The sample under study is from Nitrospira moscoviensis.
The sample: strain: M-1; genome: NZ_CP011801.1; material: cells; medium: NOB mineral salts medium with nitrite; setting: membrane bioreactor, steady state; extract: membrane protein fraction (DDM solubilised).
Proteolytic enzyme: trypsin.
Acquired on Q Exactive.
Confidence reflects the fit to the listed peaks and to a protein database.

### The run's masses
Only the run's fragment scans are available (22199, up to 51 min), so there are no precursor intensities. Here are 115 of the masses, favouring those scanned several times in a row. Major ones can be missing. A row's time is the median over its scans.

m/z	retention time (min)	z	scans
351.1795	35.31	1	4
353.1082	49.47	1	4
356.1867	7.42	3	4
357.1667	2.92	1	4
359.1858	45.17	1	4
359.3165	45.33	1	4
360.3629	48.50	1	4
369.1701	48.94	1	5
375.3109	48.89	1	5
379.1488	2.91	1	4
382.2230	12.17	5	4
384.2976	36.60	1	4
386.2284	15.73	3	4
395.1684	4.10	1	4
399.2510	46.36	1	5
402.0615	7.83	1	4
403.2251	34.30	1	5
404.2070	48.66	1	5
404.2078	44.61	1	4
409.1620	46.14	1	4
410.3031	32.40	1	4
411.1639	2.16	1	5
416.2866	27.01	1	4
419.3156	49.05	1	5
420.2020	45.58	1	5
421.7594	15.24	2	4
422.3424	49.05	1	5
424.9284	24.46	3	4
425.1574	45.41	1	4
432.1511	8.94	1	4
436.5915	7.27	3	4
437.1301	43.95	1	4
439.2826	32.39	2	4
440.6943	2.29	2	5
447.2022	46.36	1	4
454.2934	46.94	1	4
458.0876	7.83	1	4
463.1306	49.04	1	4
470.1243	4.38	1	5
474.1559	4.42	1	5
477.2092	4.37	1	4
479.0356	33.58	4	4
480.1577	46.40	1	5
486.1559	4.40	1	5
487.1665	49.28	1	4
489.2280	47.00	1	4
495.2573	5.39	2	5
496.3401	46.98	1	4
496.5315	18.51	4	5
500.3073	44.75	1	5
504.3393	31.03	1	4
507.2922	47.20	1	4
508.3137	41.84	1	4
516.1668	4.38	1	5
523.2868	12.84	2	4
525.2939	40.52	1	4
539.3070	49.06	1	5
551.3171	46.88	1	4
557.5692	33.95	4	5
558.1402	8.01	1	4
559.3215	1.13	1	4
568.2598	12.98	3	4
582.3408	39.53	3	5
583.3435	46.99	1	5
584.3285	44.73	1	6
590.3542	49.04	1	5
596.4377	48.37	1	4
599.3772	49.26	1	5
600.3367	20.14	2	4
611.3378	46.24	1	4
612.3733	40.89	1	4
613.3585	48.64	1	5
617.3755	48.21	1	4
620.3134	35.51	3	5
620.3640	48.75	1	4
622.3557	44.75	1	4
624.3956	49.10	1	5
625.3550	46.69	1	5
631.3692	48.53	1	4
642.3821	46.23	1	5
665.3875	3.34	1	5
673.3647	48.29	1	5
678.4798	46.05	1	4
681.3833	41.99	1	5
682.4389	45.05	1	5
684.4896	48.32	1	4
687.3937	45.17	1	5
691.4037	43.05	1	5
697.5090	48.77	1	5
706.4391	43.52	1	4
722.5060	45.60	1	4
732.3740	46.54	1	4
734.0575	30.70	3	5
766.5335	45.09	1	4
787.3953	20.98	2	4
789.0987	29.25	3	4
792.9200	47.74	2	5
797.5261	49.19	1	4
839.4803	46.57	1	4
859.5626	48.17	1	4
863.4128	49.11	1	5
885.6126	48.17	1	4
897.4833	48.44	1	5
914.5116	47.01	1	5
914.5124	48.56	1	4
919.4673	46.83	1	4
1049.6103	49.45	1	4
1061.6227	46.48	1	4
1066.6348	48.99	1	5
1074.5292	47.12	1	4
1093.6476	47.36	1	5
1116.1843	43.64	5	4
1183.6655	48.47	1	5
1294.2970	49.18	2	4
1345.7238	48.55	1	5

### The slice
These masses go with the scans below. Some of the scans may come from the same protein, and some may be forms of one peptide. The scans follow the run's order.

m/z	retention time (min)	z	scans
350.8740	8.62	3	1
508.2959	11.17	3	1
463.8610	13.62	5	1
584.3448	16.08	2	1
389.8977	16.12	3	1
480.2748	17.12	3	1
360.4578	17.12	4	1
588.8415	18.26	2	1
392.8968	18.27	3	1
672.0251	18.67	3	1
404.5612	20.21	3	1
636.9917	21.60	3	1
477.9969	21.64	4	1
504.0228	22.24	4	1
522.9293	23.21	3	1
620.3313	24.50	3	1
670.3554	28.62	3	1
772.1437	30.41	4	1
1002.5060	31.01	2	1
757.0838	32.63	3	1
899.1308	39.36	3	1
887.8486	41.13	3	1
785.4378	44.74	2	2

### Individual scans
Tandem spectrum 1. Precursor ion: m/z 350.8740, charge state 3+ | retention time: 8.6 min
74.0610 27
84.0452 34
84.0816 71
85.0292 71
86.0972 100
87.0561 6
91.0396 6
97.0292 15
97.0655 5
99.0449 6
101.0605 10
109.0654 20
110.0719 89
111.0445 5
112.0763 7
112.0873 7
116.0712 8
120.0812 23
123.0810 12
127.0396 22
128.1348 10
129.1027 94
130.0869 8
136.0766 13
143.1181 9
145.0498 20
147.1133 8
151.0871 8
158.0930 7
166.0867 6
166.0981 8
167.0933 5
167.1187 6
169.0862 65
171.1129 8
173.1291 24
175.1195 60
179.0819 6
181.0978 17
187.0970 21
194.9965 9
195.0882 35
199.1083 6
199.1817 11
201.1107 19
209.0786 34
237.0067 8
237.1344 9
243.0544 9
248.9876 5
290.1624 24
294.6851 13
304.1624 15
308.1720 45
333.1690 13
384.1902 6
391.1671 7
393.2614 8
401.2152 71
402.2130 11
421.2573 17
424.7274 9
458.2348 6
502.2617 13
Plausible peptides:
#1 HGLLKTPER [0.99]
Assigned peaks:
- 74.0610: immonium T
- 84.0452: immonium E-18
- 84.0816: immonium K-17
- 86.0972: immonium L/I
- 110.0719: immonium H
- 112.0873: immonium R-17
- 158.0930: y1-17
- 167.0933: a2
- 175.1195: y1
- 195.0882: b2
- 201.1107: y3(2+)
- 290.1624: b3-18
- 304.1624: y2
- 308.1720: b3
- 384.1902: y3-17
- 393.2614: a4
- 401.2152: y3
- 421.2573: b4
- 502.2617: y4

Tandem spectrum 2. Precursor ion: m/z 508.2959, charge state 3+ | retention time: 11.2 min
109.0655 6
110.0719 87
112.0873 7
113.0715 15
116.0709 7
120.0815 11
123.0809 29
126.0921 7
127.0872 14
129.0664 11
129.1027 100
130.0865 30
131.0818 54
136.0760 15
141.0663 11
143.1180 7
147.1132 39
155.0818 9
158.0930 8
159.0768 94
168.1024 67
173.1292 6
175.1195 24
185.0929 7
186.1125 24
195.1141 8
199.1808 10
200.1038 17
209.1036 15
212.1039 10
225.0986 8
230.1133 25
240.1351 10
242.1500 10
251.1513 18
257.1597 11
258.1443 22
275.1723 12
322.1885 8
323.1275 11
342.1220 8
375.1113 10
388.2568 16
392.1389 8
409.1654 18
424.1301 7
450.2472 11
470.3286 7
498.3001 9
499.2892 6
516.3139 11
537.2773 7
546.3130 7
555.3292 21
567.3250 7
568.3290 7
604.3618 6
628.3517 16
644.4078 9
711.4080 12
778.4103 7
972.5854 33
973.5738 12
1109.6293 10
Plausible peptides:
#1 TGAALHSQLKQLQK [0.99]
Assigned peaks:
- 110.0719: immonium H
- 129.0664: int GA
- 129.1027: y1-18
- 130.0865: y1-17
- 131.0818: a2
- 141.0663: b2-18
- 147.1132: y1
- 159.0768: b2
- 200.1038: int GAA
- 212.1039: b3-18
- 225.0986: int HS
- 230.1133: b3
- 242.1500: int QL
- 251.1513: int LH
- 257.1597: y2-18
- 258.1443: y2-17
- 275.1723: y2
- 322.1885: int ALH
- 388.2568: y3
- 499.2892: y4-17
- 516.3139: y4
- 546.3130: y9-18(2+)
- 555.3292: y9(2+)
- 644.4078: y5
- 711.4080: y13(2+)
- 972.5854: y8

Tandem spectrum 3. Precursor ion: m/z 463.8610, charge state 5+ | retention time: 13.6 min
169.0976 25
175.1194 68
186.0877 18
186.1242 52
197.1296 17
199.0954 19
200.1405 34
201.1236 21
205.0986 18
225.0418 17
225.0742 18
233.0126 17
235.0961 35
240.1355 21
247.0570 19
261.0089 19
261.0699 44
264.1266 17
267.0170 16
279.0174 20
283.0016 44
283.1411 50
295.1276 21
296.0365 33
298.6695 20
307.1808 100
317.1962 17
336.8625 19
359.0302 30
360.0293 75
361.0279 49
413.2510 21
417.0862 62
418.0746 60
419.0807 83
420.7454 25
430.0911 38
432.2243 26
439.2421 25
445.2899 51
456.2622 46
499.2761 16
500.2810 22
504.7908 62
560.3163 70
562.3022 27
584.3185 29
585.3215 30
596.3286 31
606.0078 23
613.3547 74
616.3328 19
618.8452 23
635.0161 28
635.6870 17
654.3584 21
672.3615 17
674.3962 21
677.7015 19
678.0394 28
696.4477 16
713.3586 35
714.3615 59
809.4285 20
Plausible peptides:
#1 VGKQSPESRPGIAPANLPGAGRR [0.90]
Assigned peaks:
- 175.1194: y1
- 186.0877: int GAG
- 240.1355: int APA
- 283.1411: int PAN
- 298.6695: y6-17(2+)
- 307.1808: y6(2+)
- 336.8625: y10(3+)
- 413.2510: b4
- 420.7454: y8(2+)
- 439.2421: int PGAGR
- 456.2622: y9(2+)
- 499.2761: y5-17
- 500.2810: b5
- 504.7908: y10(2+)
- 562.3022: b11(2+)
- 596.3286: y6-17
- 606.0078: y18(3+)
- 613.3547: y6
- 618.8452: b12(2+)
- 635.0161: y19(3+)
- 654.3584: b13(2+)
- 677.7015: y20(3+)
- 678.0394: y20(3+) iso1
Further peaks fit a co-eluting peptide: QRLADELDAARK [z=3] - y4 445.2899, y5 560.3163, b5 584.3185, b6 713.3586

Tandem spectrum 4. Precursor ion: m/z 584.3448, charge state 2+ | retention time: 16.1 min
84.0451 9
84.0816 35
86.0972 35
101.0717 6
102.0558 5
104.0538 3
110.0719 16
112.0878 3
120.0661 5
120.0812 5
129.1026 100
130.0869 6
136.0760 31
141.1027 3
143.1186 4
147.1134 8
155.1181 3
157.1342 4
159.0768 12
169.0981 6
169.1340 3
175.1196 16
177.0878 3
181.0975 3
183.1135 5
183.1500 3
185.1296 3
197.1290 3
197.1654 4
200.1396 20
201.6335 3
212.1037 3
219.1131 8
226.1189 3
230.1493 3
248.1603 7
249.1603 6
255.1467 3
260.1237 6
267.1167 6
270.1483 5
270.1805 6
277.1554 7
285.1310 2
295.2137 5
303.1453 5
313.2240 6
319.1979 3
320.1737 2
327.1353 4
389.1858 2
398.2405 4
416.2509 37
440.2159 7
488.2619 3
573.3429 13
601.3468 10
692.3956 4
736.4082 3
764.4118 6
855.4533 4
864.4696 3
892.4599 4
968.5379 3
Plausible peptides:
#1 AKLYYIPATK [0.99]
Assigned peaks:
- 84.0816: immonium K-17
- 86.0972: immonium L/I
- 129.1026: y1-18
- 130.0869: y1-17
- 136.0760: immonium Y
- 147.1134: y1
- 183.1135: b2-17
- 200.1396: b2
- 230.1493: y2-18
- 248.1603: y2
- 295.2137: b3-18
- 313.2240: b3
- 319.1979: y3
- 320.1737: b5(2+)
- 398.2405: y4-18
- 416.2509: y4
- 440.2159: int LYY
- 692.3956: y6
- 855.4533: y7
- 968.5379: y8

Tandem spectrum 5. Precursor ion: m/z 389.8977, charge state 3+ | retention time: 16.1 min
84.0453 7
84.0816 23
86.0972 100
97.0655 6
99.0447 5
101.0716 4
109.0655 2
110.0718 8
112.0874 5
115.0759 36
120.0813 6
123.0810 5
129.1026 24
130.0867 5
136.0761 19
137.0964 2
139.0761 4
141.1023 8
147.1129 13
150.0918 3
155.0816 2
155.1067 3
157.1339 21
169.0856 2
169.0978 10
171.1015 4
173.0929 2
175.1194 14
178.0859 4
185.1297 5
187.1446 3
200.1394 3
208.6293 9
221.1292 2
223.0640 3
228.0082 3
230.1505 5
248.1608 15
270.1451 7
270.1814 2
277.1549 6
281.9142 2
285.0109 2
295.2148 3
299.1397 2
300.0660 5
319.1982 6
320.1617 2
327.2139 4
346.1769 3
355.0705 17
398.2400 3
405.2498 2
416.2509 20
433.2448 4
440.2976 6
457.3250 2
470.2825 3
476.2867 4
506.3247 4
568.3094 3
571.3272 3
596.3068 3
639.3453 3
The same neutral mass as scan 4, at another charge and at about the same time. The peaks in common include that scan's b2, y1, y2, y3 and y4.
Plausible peptides:
#1 AKLYYIPATK [0.99]
Assigned peaks:
- 84.0816: immonium K-17
- 86.0972: immonium L/I
- 129.1026: y1-18
- 130.0867: y1-17
- 136.0761: immonium Y
- 141.1023: int PA-28
- 147.1129: y1
- 155.0816: int AT-18
- 169.0978: int PA
- 173.0929: int AT
- 200.1394: b2
- 208.6293: y4(2+)
- 230.1505: y2-18
- 248.1608: y2
- 270.1451: int PAT
- 277.1549: int LY
- 295.2148: b3-18
- 319.1982: y3
- 398.2400: y4-18
- 405.2498: int KLY
- 416.2509: y4
- 476.2867: b4
- 568.3094: int KLYY
- 639.3453: b5

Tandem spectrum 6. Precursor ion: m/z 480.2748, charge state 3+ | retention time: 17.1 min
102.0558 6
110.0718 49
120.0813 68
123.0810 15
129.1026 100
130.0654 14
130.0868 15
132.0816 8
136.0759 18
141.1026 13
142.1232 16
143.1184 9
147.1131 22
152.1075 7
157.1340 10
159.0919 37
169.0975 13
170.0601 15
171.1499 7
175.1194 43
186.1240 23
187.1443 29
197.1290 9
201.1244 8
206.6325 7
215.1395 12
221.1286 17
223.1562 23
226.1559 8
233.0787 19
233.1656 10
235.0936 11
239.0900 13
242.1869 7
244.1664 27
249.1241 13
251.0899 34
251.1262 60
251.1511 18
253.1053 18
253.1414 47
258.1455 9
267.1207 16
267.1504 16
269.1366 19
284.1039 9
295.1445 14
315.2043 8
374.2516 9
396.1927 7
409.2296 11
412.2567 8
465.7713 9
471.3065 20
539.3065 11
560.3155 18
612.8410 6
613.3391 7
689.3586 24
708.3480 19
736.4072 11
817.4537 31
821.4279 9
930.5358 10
Plausible peptides:
#1 LTFFIKEGEKAR [0.99]
Assigned peaks:
- 102.0558: immonium E
- 120.0813: immonium F
- 175.1194: y1
- 187.1443: a2
- 197.1290: b2-18
- 215.1395: b2
- 374.2516: y3
- 396.1927: int TFF
- 409.2296: y7(2+)
- 465.7713: y8(2+)
- 539.3065: y9(2+)
- 560.3155: y5
- 612.8410: y10(2+)
- 613.3391: y10(2+) iso1
- 689.3586: y6
- 817.4537: y7
- 930.5358: y8

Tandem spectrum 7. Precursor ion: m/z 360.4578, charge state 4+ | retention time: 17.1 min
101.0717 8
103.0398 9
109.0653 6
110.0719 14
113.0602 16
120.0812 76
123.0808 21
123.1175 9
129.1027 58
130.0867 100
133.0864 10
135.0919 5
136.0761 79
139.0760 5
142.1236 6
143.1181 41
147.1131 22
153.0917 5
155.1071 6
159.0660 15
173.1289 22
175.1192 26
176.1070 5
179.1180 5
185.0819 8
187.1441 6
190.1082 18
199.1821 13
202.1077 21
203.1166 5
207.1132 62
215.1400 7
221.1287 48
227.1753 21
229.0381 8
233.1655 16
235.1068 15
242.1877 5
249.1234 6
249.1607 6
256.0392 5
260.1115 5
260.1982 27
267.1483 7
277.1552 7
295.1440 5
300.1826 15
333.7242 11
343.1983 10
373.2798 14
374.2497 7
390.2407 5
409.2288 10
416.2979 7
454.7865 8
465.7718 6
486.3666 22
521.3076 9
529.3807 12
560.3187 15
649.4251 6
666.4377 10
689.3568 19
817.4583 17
Same neutral mass as scan 6, at another charge and at about the same time. Shared peaks include scan 6's b2, y1, y3, y5, y6, y7, y7(2+) and y8(2+).
Plausible peptides:
#1 LTFFIKEGEKAR [0.99]
Assigned peaks:
- 120.0812: immonium F
- 175.1192: y1
- 179.1180: y3-17(2+)
- 187.1441: a2
- 215.1400: b2
- 374.2497: y3
- 409.2288: y7(2+)
- 465.7718: y8(2+)
- 560.3187: y5
- 689.3568: y6
- 817.4583: y7

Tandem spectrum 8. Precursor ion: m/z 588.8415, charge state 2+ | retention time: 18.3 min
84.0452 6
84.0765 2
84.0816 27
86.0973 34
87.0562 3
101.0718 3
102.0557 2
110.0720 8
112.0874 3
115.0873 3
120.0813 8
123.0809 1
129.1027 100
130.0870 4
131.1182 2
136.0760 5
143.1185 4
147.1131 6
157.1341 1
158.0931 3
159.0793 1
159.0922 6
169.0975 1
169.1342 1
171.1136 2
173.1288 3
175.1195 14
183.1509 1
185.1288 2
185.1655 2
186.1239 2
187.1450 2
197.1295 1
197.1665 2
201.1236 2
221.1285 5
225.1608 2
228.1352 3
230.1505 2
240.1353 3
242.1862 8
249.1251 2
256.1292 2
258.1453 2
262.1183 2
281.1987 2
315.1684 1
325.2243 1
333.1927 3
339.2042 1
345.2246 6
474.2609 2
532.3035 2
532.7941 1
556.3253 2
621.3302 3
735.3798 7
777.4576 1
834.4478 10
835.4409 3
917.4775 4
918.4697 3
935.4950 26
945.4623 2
Plausible peptides:
#1 IKTVNFEGLR [0.99]
Assigned peaks:
- 84.0452: immonium E-18
- 84.0816: immonium K-17
- 86.0973: immonium L/I
- 87.0562: immonium N
- 102.0557: immonium E
- 112.0874: immonium R-17
- 120.0813: immonium F
- 158.0931: y1-17
- 175.1195: y1
- 225.1608: b2-17
- 242.1862: b2
- 315.1684: int TVN
- 325.2243: b3-18
- 345.2246: y3
- 532.3035: y9(2+)
- 621.3302: y5
- 735.3798: y6
- 834.4478: y7
- 917.4775: y8-18
- 918.4697: y8-17
- 935.4950: y8

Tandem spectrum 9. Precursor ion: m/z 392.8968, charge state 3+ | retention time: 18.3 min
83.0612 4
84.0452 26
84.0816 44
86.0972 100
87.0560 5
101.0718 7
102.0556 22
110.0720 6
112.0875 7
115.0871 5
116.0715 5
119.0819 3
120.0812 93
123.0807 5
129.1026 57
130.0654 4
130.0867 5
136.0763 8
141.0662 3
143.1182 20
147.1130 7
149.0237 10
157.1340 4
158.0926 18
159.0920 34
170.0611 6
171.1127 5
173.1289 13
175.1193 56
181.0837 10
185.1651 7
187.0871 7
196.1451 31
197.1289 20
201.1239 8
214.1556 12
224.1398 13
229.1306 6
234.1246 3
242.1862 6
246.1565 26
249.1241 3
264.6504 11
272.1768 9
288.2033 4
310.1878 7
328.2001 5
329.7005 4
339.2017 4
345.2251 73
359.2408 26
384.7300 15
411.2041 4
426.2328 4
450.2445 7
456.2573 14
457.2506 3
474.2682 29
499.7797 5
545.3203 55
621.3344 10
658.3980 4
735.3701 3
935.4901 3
The same neutral mass as scan 8, at another charge and at about the same time. Shared peaks include that scan's b2, y1, y3, y5, y6 and y8.
Plausible peptides:
#1 IKTVNFEGLR [0.99]
Assigned peaks:
- 84.0452: immonium E-18
- 84.0816: immonium K-17
- 86.0972: immonium L/I
- 87.0560: immonium N
- 102.0556: immonium E
- 112.0875: immonium R-17
- 120.0812: immonium F
- 143.1182: int GL-28
- 158.0926: y1-17
- 171.1127: int GL
- 173.1289: int TV-28
- 175.1193: y1
- 201.1239: int TV
- 242.1862: b2
- 288.2033: y2
- 328.2001: y3-17
- 345.2251: y3
- 456.2573: y4-18
- 474.2682: y4
- 621.3344: y5
- 735.3701: y6
- 935.4901: y8

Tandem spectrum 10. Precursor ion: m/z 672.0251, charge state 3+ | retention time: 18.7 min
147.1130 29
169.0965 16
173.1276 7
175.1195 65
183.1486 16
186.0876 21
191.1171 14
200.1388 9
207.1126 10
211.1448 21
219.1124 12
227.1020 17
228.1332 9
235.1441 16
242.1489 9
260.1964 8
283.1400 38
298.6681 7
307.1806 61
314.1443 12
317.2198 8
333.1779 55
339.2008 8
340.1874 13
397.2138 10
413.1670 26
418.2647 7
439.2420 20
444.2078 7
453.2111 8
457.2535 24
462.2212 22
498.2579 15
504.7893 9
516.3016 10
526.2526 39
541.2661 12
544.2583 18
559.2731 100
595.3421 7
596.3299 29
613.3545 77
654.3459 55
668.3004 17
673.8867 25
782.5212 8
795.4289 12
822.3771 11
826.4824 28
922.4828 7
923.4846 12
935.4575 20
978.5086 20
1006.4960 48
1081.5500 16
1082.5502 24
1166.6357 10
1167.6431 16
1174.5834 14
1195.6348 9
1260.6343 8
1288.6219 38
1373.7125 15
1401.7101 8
Compared with scan 3, this peptide measures about 301.22 Da lighter. Shared peaks include scan 3's y1, y6, y6(2+) and y10(2+).
Plausible peptides:
#1 [Gln->pyro-Glu]-QSPESRPGIAPANLPGAGRR [0.90]
Assigned peaks:
- 175.1195: y1
- 186.0876: int GAG
- 242.1489: int GIA
- 283.1400: int PAN
- 298.6681: y6-17(2+)
- 307.1806: y6(2+)
- 339.2008: int PGIA
- 439.2420: int PGAGR
- 504.7893: y10(2+)
- 516.3016: y5
- 596.3299: y6-17
- 613.3545: y6
- 668.3004: b6
- 673.8867: y14(2+)
- 822.3771: b8
- 935.4575: b9
- 1006.4960: b10
- 1174.5834: b12
- 1260.6343: a13
- 1288.6219: b13
- 1373.7125: a14
- 1401.7101: b14

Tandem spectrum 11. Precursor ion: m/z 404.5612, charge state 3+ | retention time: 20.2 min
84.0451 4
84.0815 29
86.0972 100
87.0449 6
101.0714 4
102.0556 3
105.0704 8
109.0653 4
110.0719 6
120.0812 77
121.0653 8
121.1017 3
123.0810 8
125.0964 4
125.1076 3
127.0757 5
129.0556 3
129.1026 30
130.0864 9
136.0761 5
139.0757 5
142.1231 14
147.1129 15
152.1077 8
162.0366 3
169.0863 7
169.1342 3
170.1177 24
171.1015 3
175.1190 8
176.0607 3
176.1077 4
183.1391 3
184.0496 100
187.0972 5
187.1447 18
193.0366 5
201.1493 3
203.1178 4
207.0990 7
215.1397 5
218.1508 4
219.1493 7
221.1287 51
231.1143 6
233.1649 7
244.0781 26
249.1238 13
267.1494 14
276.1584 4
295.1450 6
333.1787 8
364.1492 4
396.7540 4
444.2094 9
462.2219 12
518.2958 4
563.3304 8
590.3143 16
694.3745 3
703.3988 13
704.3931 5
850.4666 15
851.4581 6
Against scan 7, the neutral mass is about 227.14 Da lighter. The peaks in common include that scan's b2. Shifted by that mass: scan 7's y3 to 147.1129 (y1 here), y5 to 333.1787 (y3 here), y6 to 462.2219 (y4 here), y7 to 590.3143 (y5 here).
Plausible peptides:
#1 LTFFIKEGEK [0.99]
Assigned peaks:
- 84.0451: immonium E-18
- 84.0815: immonium K-17
- 86.0972: immonium L/I
- 102.0556: immonium E
- 120.0812: immonium F
- 129.1026: y1-18
- 130.0864: y1-17
- 147.1129: y1
- 187.1447: a2
- 215.1397: b2
- 276.1584: y2
- 333.1787: y3
- 444.2094: y4-18
- 462.2219: y4
- 518.2958: int FIKE
- 590.3143: y5
- 703.3988: y6
- 850.4666: y7

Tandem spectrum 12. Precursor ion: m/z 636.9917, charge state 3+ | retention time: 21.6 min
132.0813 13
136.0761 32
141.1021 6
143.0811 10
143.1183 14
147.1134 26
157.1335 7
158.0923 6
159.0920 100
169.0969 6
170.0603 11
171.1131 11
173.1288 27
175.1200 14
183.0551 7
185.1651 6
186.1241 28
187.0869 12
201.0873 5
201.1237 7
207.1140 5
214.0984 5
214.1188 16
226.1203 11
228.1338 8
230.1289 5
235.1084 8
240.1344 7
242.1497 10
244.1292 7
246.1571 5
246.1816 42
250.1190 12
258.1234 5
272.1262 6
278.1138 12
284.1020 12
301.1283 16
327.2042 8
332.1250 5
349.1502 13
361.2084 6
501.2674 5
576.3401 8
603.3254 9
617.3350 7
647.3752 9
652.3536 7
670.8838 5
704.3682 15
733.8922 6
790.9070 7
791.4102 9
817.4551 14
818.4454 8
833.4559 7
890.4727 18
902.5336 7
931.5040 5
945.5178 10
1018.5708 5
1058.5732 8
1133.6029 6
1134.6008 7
Plausible peptides:
#1 AAWNYAVDKGWASKDVK [0.99]
Assigned peaks:
- 136.0761: immonium Y
- 143.0811: b2
- 147.1134: y1
- 159.0920: immonium W
- 246.1816: y2
- 349.1502: int NYA
- 361.2084: y3
- 501.2674: y9-17(2+)
- 576.3401: y5
- 647.3752: y6
- 652.3536: y12(2+)
- 733.8922: y13(2+)
- 790.9070: y14(2+)
- 791.4102: y14(2+) iso1
- 833.4559: y7
- 890.4727: y8
- 1018.5708: y9
- 1133.6029: y10
- 1134.6008: y10 iso1

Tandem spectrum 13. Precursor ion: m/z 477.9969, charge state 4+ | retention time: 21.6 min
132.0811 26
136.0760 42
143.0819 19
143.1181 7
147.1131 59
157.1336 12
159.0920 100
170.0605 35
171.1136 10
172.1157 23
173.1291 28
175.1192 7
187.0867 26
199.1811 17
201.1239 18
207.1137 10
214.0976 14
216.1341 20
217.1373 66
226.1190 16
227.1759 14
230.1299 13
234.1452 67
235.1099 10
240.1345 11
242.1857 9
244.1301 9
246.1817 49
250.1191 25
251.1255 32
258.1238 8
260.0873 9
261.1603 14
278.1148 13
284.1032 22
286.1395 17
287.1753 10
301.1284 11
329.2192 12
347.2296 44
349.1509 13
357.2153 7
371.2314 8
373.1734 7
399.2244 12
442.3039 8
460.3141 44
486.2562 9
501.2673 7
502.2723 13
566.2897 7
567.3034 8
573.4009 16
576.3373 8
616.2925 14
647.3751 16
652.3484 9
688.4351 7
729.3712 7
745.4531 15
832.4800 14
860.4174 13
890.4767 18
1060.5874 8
Same neutral mass as scan 12, in a different charge state and at about the same time. Shared peaks include scan 12's b2, y1, y2, y5, y6 and y8.
Plausible peptides:
#1 AAWNYAVDKGWASKDVK [0.99]
Assigned peaks:
- 136.0760: immonium Y
- 143.0819: b2
- 147.1131: y1
- 159.0920: immonium W
- 246.1817: y2
- 286.1395: int AVD
- 349.1509: int NYA
- 567.3034: y10(2+)
- 576.3373: y5
- 647.3751: y6
- 890.4767: y8

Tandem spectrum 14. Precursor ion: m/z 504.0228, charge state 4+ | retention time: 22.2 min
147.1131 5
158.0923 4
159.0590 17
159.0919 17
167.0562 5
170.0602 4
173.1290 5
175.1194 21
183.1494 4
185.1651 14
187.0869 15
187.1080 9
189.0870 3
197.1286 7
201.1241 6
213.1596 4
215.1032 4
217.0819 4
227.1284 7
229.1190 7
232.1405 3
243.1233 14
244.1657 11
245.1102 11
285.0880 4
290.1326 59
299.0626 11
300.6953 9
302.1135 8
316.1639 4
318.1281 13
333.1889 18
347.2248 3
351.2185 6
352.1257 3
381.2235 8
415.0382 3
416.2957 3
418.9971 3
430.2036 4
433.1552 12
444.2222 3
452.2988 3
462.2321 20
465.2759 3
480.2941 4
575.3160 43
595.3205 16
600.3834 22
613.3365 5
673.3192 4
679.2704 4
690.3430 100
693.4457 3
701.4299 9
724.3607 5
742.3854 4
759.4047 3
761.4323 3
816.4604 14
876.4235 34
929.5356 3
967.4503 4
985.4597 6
Plausible peptides:
#1 ELRVDEQDVIDTPSLKR [0.99]
Assigned peaks:
- 158.0923: y1-17
- 175.1194: y1
- 300.6953: y5(2+)
- 351.2185: y6(2+)
- 381.2235: b3-18
- 416.2957: y3
- 465.2759: y8(2+)
- 480.2941: b4-18
- 595.3205: b5-18
- 600.3834: y5
- 613.3365: b5
- 701.4299: y6
- 724.3607: b6-18
- 816.4604: y7
- 929.5356: y8
- 967.4503: b8-18
- 985.4597: b8
Further peaks fit a co-eluting peptide: MWDIETGR [z=2] - y2 232.1405, b2 318.1281, y3 333.1889, b3 433.1552, y4 462.2321, y5 575.3160, y6 690.3430, y7 876.4235

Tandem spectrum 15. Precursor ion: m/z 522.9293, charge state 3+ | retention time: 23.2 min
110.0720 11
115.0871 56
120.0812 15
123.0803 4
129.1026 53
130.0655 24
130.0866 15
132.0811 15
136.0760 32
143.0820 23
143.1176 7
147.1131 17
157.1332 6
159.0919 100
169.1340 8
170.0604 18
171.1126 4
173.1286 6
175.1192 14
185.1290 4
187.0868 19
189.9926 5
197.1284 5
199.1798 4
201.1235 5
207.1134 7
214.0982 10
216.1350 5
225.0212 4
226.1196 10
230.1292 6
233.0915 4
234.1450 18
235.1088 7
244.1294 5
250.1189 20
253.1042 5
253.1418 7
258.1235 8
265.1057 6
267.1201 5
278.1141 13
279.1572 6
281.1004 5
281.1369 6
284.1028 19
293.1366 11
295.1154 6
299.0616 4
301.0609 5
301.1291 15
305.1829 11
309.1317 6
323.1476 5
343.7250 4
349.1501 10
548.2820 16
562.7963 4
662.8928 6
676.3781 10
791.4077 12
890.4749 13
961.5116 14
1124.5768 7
Against scan 12, the neutral mass is about 342.19 Da lighter. The peaks in common include that scan's b2 and y1. Shifted by that mass, divided by the ion's charge: that scan's y6 to 305.1829 (y3 here), y8 to 548.2820 (y5 here), y9 to 676.3781 (y6 here), y10 to 791.4077 (y7 here), y13(2+) to 562.7963 (y10(2+) here).
Plausible peptides:
#1 AAWNYAVDKGWASK [0.99]
Assigned peaks:
- 115.0871: a2
- 129.1026: y1-18
- 130.0866: y1-17
- 136.0760: immonium Y
- 143.0820: b2
- 143.1176: int AV-28
- 147.1131: y1
- 159.0919: immonium W
- 171.1126: int AV
- 207.1134: int YA-28
- 216.1350: y2-18
- 230.1292: int AW-28
- 234.1450: y2
- 235.1088: int YA
- 244.1294: int DK
- 250.1189: int NY-28
- 258.1235: int AW
- 278.1141: int NY
- 301.1291: int WN
- 305.1829: y3
- 349.1501: int NYA
- 548.2820: y5
- 562.7963: y10(2+)
- 676.3781: y6
- 791.4077: y7
- 890.4749: y8
- 961.5116: y9
- 1124.5768: y10

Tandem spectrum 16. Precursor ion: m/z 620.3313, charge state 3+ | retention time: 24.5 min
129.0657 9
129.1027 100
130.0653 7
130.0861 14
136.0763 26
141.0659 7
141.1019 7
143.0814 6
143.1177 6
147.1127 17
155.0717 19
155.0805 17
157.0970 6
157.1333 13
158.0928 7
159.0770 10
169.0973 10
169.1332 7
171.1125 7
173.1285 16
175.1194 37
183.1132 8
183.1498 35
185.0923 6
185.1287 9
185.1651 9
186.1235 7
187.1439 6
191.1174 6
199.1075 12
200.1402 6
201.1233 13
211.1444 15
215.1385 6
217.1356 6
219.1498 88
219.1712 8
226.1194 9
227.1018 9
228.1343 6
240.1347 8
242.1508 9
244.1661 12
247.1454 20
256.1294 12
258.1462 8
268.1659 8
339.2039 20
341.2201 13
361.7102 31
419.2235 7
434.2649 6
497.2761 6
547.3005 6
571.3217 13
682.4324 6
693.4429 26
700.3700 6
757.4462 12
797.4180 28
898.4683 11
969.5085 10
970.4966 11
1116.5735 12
Plausible peptides:
#1 FVTGPLQFATPEHTSVK [0.99]
Assigned peaks:
- 129.1027: y1-18
- 130.0861: y1-17
- 147.1127: y1
- 219.1498: a2
- 240.1347: int VTG-18
- 247.1454: b2
- 256.1294: int TGP
- 258.1462: int VTG
- 268.1659: int GPL
- 339.2039: int PLQ
- 434.2649: y4
- 571.3217: y5
- 700.3700: y6
- 797.4180: y7
- 898.4683: y8
- 969.5085: y9
- 1116.5735: y10

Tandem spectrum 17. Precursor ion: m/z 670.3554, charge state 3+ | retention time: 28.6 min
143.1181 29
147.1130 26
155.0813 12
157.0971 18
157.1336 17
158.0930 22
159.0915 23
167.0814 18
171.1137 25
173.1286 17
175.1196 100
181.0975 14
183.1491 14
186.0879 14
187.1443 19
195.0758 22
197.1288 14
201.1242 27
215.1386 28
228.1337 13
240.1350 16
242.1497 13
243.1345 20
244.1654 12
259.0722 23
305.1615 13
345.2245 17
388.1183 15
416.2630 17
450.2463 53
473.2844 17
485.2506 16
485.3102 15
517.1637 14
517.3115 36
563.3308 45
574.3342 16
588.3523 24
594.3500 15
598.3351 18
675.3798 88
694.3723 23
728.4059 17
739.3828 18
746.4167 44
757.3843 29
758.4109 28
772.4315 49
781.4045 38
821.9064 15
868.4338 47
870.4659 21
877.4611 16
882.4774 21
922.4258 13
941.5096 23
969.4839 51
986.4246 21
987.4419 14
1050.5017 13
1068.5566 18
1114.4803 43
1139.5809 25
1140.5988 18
Plausible peptides:
#1 GVEKQNTIAVTSSMLGAFR [0.99]
Assigned peaks:
- 157.0971: b2
- 158.0930: y1-17
- 175.1196: y1
- 242.1497: int LGA
- 305.1615: y2-17
- 450.2463: y4
- 485.2506: y9(2+)
- 563.3308: y5
- 694.3723: y6
- 739.3828: b7-18
- 757.3843: b7
- 781.4045: y7
- 868.4338: y8
- 870.4659: b8
- 941.5096: b9
- 969.4839: y9
- 1068.5566: y10
- 1139.5809: y11

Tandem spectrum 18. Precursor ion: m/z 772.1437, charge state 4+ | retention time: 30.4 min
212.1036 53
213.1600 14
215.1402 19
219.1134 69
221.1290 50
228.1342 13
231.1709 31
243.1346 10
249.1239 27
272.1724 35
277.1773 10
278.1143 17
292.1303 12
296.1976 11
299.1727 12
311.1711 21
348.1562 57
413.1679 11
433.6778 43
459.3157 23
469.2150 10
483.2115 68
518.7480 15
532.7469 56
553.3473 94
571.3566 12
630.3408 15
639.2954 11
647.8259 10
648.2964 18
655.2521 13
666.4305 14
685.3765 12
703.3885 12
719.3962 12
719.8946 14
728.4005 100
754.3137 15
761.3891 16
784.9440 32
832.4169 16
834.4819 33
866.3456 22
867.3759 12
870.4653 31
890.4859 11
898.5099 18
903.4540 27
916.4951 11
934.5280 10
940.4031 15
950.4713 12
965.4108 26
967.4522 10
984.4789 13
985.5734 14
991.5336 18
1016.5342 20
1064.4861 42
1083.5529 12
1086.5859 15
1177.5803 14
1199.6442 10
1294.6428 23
Plausible peptides:
#1 LAYQEDGYYN[Deamidated]AQVIPVVQTLDEDRKR isolated at M+1 [0.50]
#2 LAYQEDGYYNAQVIPVVQTLDEDRKR isolated at M+2 [0.35]
Assigned peaks for the first candidate:
- 296.1976: int PVV
- 299.1727: int AQV
- 311.1711: y7(3+)
- 459.3157: y3
- 630.3408: y10(2+)
- 685.3765: y5-18
- 703.3885: y5
- 719.3962: y12-18(2+)
- 719.8946: y12-17(2+)
- 728.4005: y12(2+)
- 784.9440: y13(2+)
- 834.4819: y14(2+)
- 898.5099: y15(2+)
- 940.4031: b8
- 991.5336: y17(2+)

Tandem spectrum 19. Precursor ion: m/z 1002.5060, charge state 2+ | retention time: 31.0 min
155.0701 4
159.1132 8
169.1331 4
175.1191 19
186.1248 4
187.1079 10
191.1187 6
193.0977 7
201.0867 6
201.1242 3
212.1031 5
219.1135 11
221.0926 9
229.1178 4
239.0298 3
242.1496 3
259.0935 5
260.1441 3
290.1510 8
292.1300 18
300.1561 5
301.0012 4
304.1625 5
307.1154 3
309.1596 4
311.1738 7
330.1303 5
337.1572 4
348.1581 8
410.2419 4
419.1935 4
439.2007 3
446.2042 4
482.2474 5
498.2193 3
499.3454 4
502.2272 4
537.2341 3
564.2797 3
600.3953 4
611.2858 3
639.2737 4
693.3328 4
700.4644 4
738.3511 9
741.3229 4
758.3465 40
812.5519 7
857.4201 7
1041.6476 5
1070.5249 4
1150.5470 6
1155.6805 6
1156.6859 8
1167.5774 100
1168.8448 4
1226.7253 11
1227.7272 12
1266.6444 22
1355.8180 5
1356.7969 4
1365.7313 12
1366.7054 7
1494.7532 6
Plausible peptides:
#1 GYAFAEVVPNVVPNNEER [0.90]
Assigned peaks:
- 175.1191: y1
- 191.1187: int AF-28
- 193.0977: a2
- 201.0867: int AE
- 201.1242: int EV-28
- 212.1031: int PN
- 219.1135: int AF
- 221.0926: b2
- 229.1178: int EV
- 259.0935: int EE
- 290.1510: int AFA
- 292.1300: b3
- 300.1561: int AEV
- 304.1625: y2
- 311.1738: int VPN
- 348.1581: int FAE
- 410.2419: int VVPN
- 419.1935: int AFAE
- 439.2007: b4
- 611.2858: a6
- 639.2737: b6
- 738.3511: b7
- 741.3229: y6-17
- 758.3465: y6
- 857.4201: y7
- 1070.5249: y9
- 1150.5470: y10-17
- 1167.5774: y10
- 1266.6444: y11
- 1365.7313: y12
- 1494.7532: y13

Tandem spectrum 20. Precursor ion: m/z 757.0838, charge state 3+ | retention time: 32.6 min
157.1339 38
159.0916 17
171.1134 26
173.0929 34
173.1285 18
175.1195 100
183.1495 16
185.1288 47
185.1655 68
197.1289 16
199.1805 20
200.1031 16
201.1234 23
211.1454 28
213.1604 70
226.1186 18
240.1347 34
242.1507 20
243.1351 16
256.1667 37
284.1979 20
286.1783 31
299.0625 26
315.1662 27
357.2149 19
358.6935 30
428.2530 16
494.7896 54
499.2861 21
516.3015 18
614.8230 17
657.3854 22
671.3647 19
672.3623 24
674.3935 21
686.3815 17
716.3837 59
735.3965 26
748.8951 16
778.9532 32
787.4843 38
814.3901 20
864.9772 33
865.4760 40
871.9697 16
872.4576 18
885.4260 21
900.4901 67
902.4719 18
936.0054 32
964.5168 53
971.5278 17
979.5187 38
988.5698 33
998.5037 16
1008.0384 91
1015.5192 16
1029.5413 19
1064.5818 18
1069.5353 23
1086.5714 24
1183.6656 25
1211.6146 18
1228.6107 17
Plausible peptides:
#1 VLVSAGPTQEALDPVRFLSNR [0.90]
Assigned peaks:
- 175.1195: y1
- 185.1655: a2
- 213.1604: b2
- 226.1186: int AGP
- 315.1662: int LSN
- 494.7896: y8(2+)
- 871.9697: y15(2+)
- 900.4901: y16(2+)
- 936.0054: y17(2+)
- 964.5168: b10-18
- 971.5278: y8-17
- 979.5187: y18(2+)
- 988.5698: y8
- 1086.5714: y9-17

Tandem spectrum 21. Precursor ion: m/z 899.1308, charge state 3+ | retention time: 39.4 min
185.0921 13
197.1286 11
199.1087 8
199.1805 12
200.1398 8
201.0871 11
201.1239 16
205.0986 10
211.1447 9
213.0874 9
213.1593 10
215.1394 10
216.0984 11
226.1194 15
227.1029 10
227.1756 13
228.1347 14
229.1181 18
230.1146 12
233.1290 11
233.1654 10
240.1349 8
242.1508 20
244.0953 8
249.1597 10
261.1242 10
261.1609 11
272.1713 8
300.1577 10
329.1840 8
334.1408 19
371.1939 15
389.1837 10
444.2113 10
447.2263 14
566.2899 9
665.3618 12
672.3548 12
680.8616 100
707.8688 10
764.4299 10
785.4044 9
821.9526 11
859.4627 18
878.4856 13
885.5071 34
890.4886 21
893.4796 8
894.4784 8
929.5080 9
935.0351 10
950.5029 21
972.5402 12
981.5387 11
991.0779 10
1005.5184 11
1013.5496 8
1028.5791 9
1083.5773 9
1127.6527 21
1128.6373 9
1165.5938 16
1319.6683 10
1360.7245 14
Plausible peptides:
#1 GLADVQQELAYFPYQLTEQGGVIR [0.60]
Assigned peaks:
- 242.1508: b3
- 371.1939: y7-17(2+)
- 389.1837: int PYQ
- 566.2899: b6-18
- 672.3548: y12-17(2+)
- 680.8616: y12(2+)
- 859.4627: y8
- 972.5402: y9
- 1083.5773: y10-17
- 1319.6683: y23(2+)
- 1360.7245: y12

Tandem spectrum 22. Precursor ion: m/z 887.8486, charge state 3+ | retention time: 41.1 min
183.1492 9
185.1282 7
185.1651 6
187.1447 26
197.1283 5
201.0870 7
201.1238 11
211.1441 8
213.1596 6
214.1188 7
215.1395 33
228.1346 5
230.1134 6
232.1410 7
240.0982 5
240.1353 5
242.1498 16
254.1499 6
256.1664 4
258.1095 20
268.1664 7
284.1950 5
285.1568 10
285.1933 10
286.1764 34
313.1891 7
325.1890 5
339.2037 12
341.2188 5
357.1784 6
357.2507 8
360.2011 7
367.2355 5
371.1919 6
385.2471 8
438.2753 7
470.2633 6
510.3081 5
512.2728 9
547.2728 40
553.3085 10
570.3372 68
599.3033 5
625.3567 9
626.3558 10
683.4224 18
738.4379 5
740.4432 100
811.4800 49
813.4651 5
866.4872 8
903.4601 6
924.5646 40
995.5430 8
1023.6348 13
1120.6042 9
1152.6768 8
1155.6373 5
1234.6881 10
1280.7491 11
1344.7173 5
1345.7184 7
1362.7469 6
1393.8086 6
Plausible peptides:
#1 TLAVATSPLTAELIQEVIAGLPIQGR [0.99]
Assigned peaks:
- 183.1492: int PL-28
- 185.1282: int LA
- 185.1651: int VI-28
- 187.1447: a2
- 197.1283: b2-18
- 201.0870: int AE
- 211.1441: int PL
- 213.1596: int VI
- 215.1395: b2
- 230.1134: int QE-28
- 232.1410: y2
- 240.0982: int QE-18
- 242.1498: int IQ
- 258.1095: int QE
- 268.1664: b3-18
- 284.1950: int LAV
- 286.1764: b3
- 339.2037: int PIQ
- 341.2188: int VIAG
- 357.1784: int QEV
- 357.2507: a4
- 360.2011: y3
- 367.2355: b4-18
- 371.1919: int IQE
- 385.2471: b4
- 438.2753: b5-18
- 470.2633: int IQEV
- 512.2728: int PLTAE
- 553.3085: y5-17
- 570.3372: y5
- 625.3567: int PLTAEL
- 626.3558: b7-18
- 683.4224: y6
- 740.4432: y7
- 811.4800: y8
- 924.5646: y9
- 1023.6348: y10
- 1152.6768: y11
- 1155.6373: b12
- 1393.8086: y13

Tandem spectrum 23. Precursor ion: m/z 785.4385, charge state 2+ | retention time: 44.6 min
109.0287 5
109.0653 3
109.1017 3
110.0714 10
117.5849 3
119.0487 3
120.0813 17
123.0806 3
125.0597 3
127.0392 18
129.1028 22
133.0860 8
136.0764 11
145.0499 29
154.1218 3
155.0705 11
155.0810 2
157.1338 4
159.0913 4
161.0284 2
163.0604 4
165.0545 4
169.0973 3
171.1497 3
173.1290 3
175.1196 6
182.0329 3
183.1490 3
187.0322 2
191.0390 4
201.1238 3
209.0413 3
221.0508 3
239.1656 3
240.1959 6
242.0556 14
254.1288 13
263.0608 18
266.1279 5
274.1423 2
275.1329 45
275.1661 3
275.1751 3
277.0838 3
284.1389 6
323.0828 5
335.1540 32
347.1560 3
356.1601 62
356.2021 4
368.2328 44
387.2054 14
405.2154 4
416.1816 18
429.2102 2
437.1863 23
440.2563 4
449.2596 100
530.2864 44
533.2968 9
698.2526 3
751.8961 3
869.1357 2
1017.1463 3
Plausible peptides: no confident match

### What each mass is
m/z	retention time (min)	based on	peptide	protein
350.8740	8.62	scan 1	HGLLKTPER	folE
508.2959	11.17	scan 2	TGAALHSQLKQLQK	LysM domain-containing protein (A0A0K2GFM2)
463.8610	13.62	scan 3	VGKQSPESRPGIAPANLPGAGRR	LysM domain-containing protein (A0A0K2GFM2)
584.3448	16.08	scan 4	AKLYYIPATK	forC
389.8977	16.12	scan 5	AKLYYIPATK	forC
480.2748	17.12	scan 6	LTFFIKEGEKAR	Outer membrane protein assembly factor BamA (A0A0K2GH52)
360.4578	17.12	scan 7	LTFFIKEGEKAR	Outer membrane protein assembly factor BamA (A0A0K2GH52)
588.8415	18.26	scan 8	IKTVNFEGLR	Outer membrane protein assembly factor BamA (A0A0K2GH52)
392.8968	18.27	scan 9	IKTVNFEGLR	Outer membrane protein assembly factor BamA (A0A0K2GH52)
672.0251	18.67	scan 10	[Gln->pyro-Glu]-QSPESRPGIAPANLPGAGRR	LysM domain-containing protein (A0A0K2GFM2)
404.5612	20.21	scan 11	LTFFIKEGEK	Outer membrane protein assembly factor BamA (A0A0K2GH52)
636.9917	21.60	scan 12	AAWNYAVDKGWASKDVK	forC
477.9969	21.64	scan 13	AAWNYAVDKGWASKDVK	forC
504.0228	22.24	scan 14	ELRVDEQDVIDTPSLKR	Outer membrane protein assembly factor BamA (A0A0K2GH52)
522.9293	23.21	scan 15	AAWNYAVDKGWASK	forC
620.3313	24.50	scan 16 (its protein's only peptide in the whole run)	FVTGPLQFATPEHTSVK	DUF5666 domain-containing protein (A0A0K2GJD1) (rests on one peptide)
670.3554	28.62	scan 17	GVEKQNTIAVTSSMLGAFR	folE
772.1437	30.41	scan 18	LAYQEDGYYN[Deamidated]AQVIPVVQTLDEDRKR isolated at M+1 (uncertain)	Outer membrane protein assembly factor BamA (A0A0K2GH52)
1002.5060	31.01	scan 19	GYAFAEVVPNVVPNNEER	Outer membrane protein assembly factor BamA (A0A0K2GH52)
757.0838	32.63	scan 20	VLVSAGPTQEALDPVRFLSNR	coaBC
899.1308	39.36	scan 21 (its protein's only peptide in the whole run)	GLADVQQELAYFPYQLTEQGGVIR (uncertain)	dnaK, if the peptide is right (rests on one peptide)
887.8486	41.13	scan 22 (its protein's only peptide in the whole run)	TLAVATSPLTAELIQEVIAGLPIQGR	Uncharacterized protein (A0A0K2GDC5) (rests on one peptide)
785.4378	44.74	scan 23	unknown	-

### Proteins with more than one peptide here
- Scans 1 and 17: 2 peptides of GTP cyclohydrolase 1 (folE, A0A0K2GHX1). These scans cover residues 48-56 and 176-194 of its 216 residues.
- Scans 2, 3 and 10: 3 peptides of LysM domain-containing protein (NITMOv2_3366, A0A0K2GFM2). These scans cover residues 124-137 and 142-164 of its 264 residues.
- Scans 4, 5, 12, 13 and 15: 3 peptides of 2-oxoglutarate:ferredoxin oxidoreductase, gamma subunit (forC, A0A0K2G856). These scans cover residues 124-133 and 211-227 of its 239 residues.
- Scans 6, 7, 8, 9, 11, 14, 18 and 19: 6 peptides of Outer membrane protein assembly factor BamA (NITMOv2_3540, A0A0K2GH52). These scans cover residues 158-205, 345-362 and 397-413 of its 780 residues.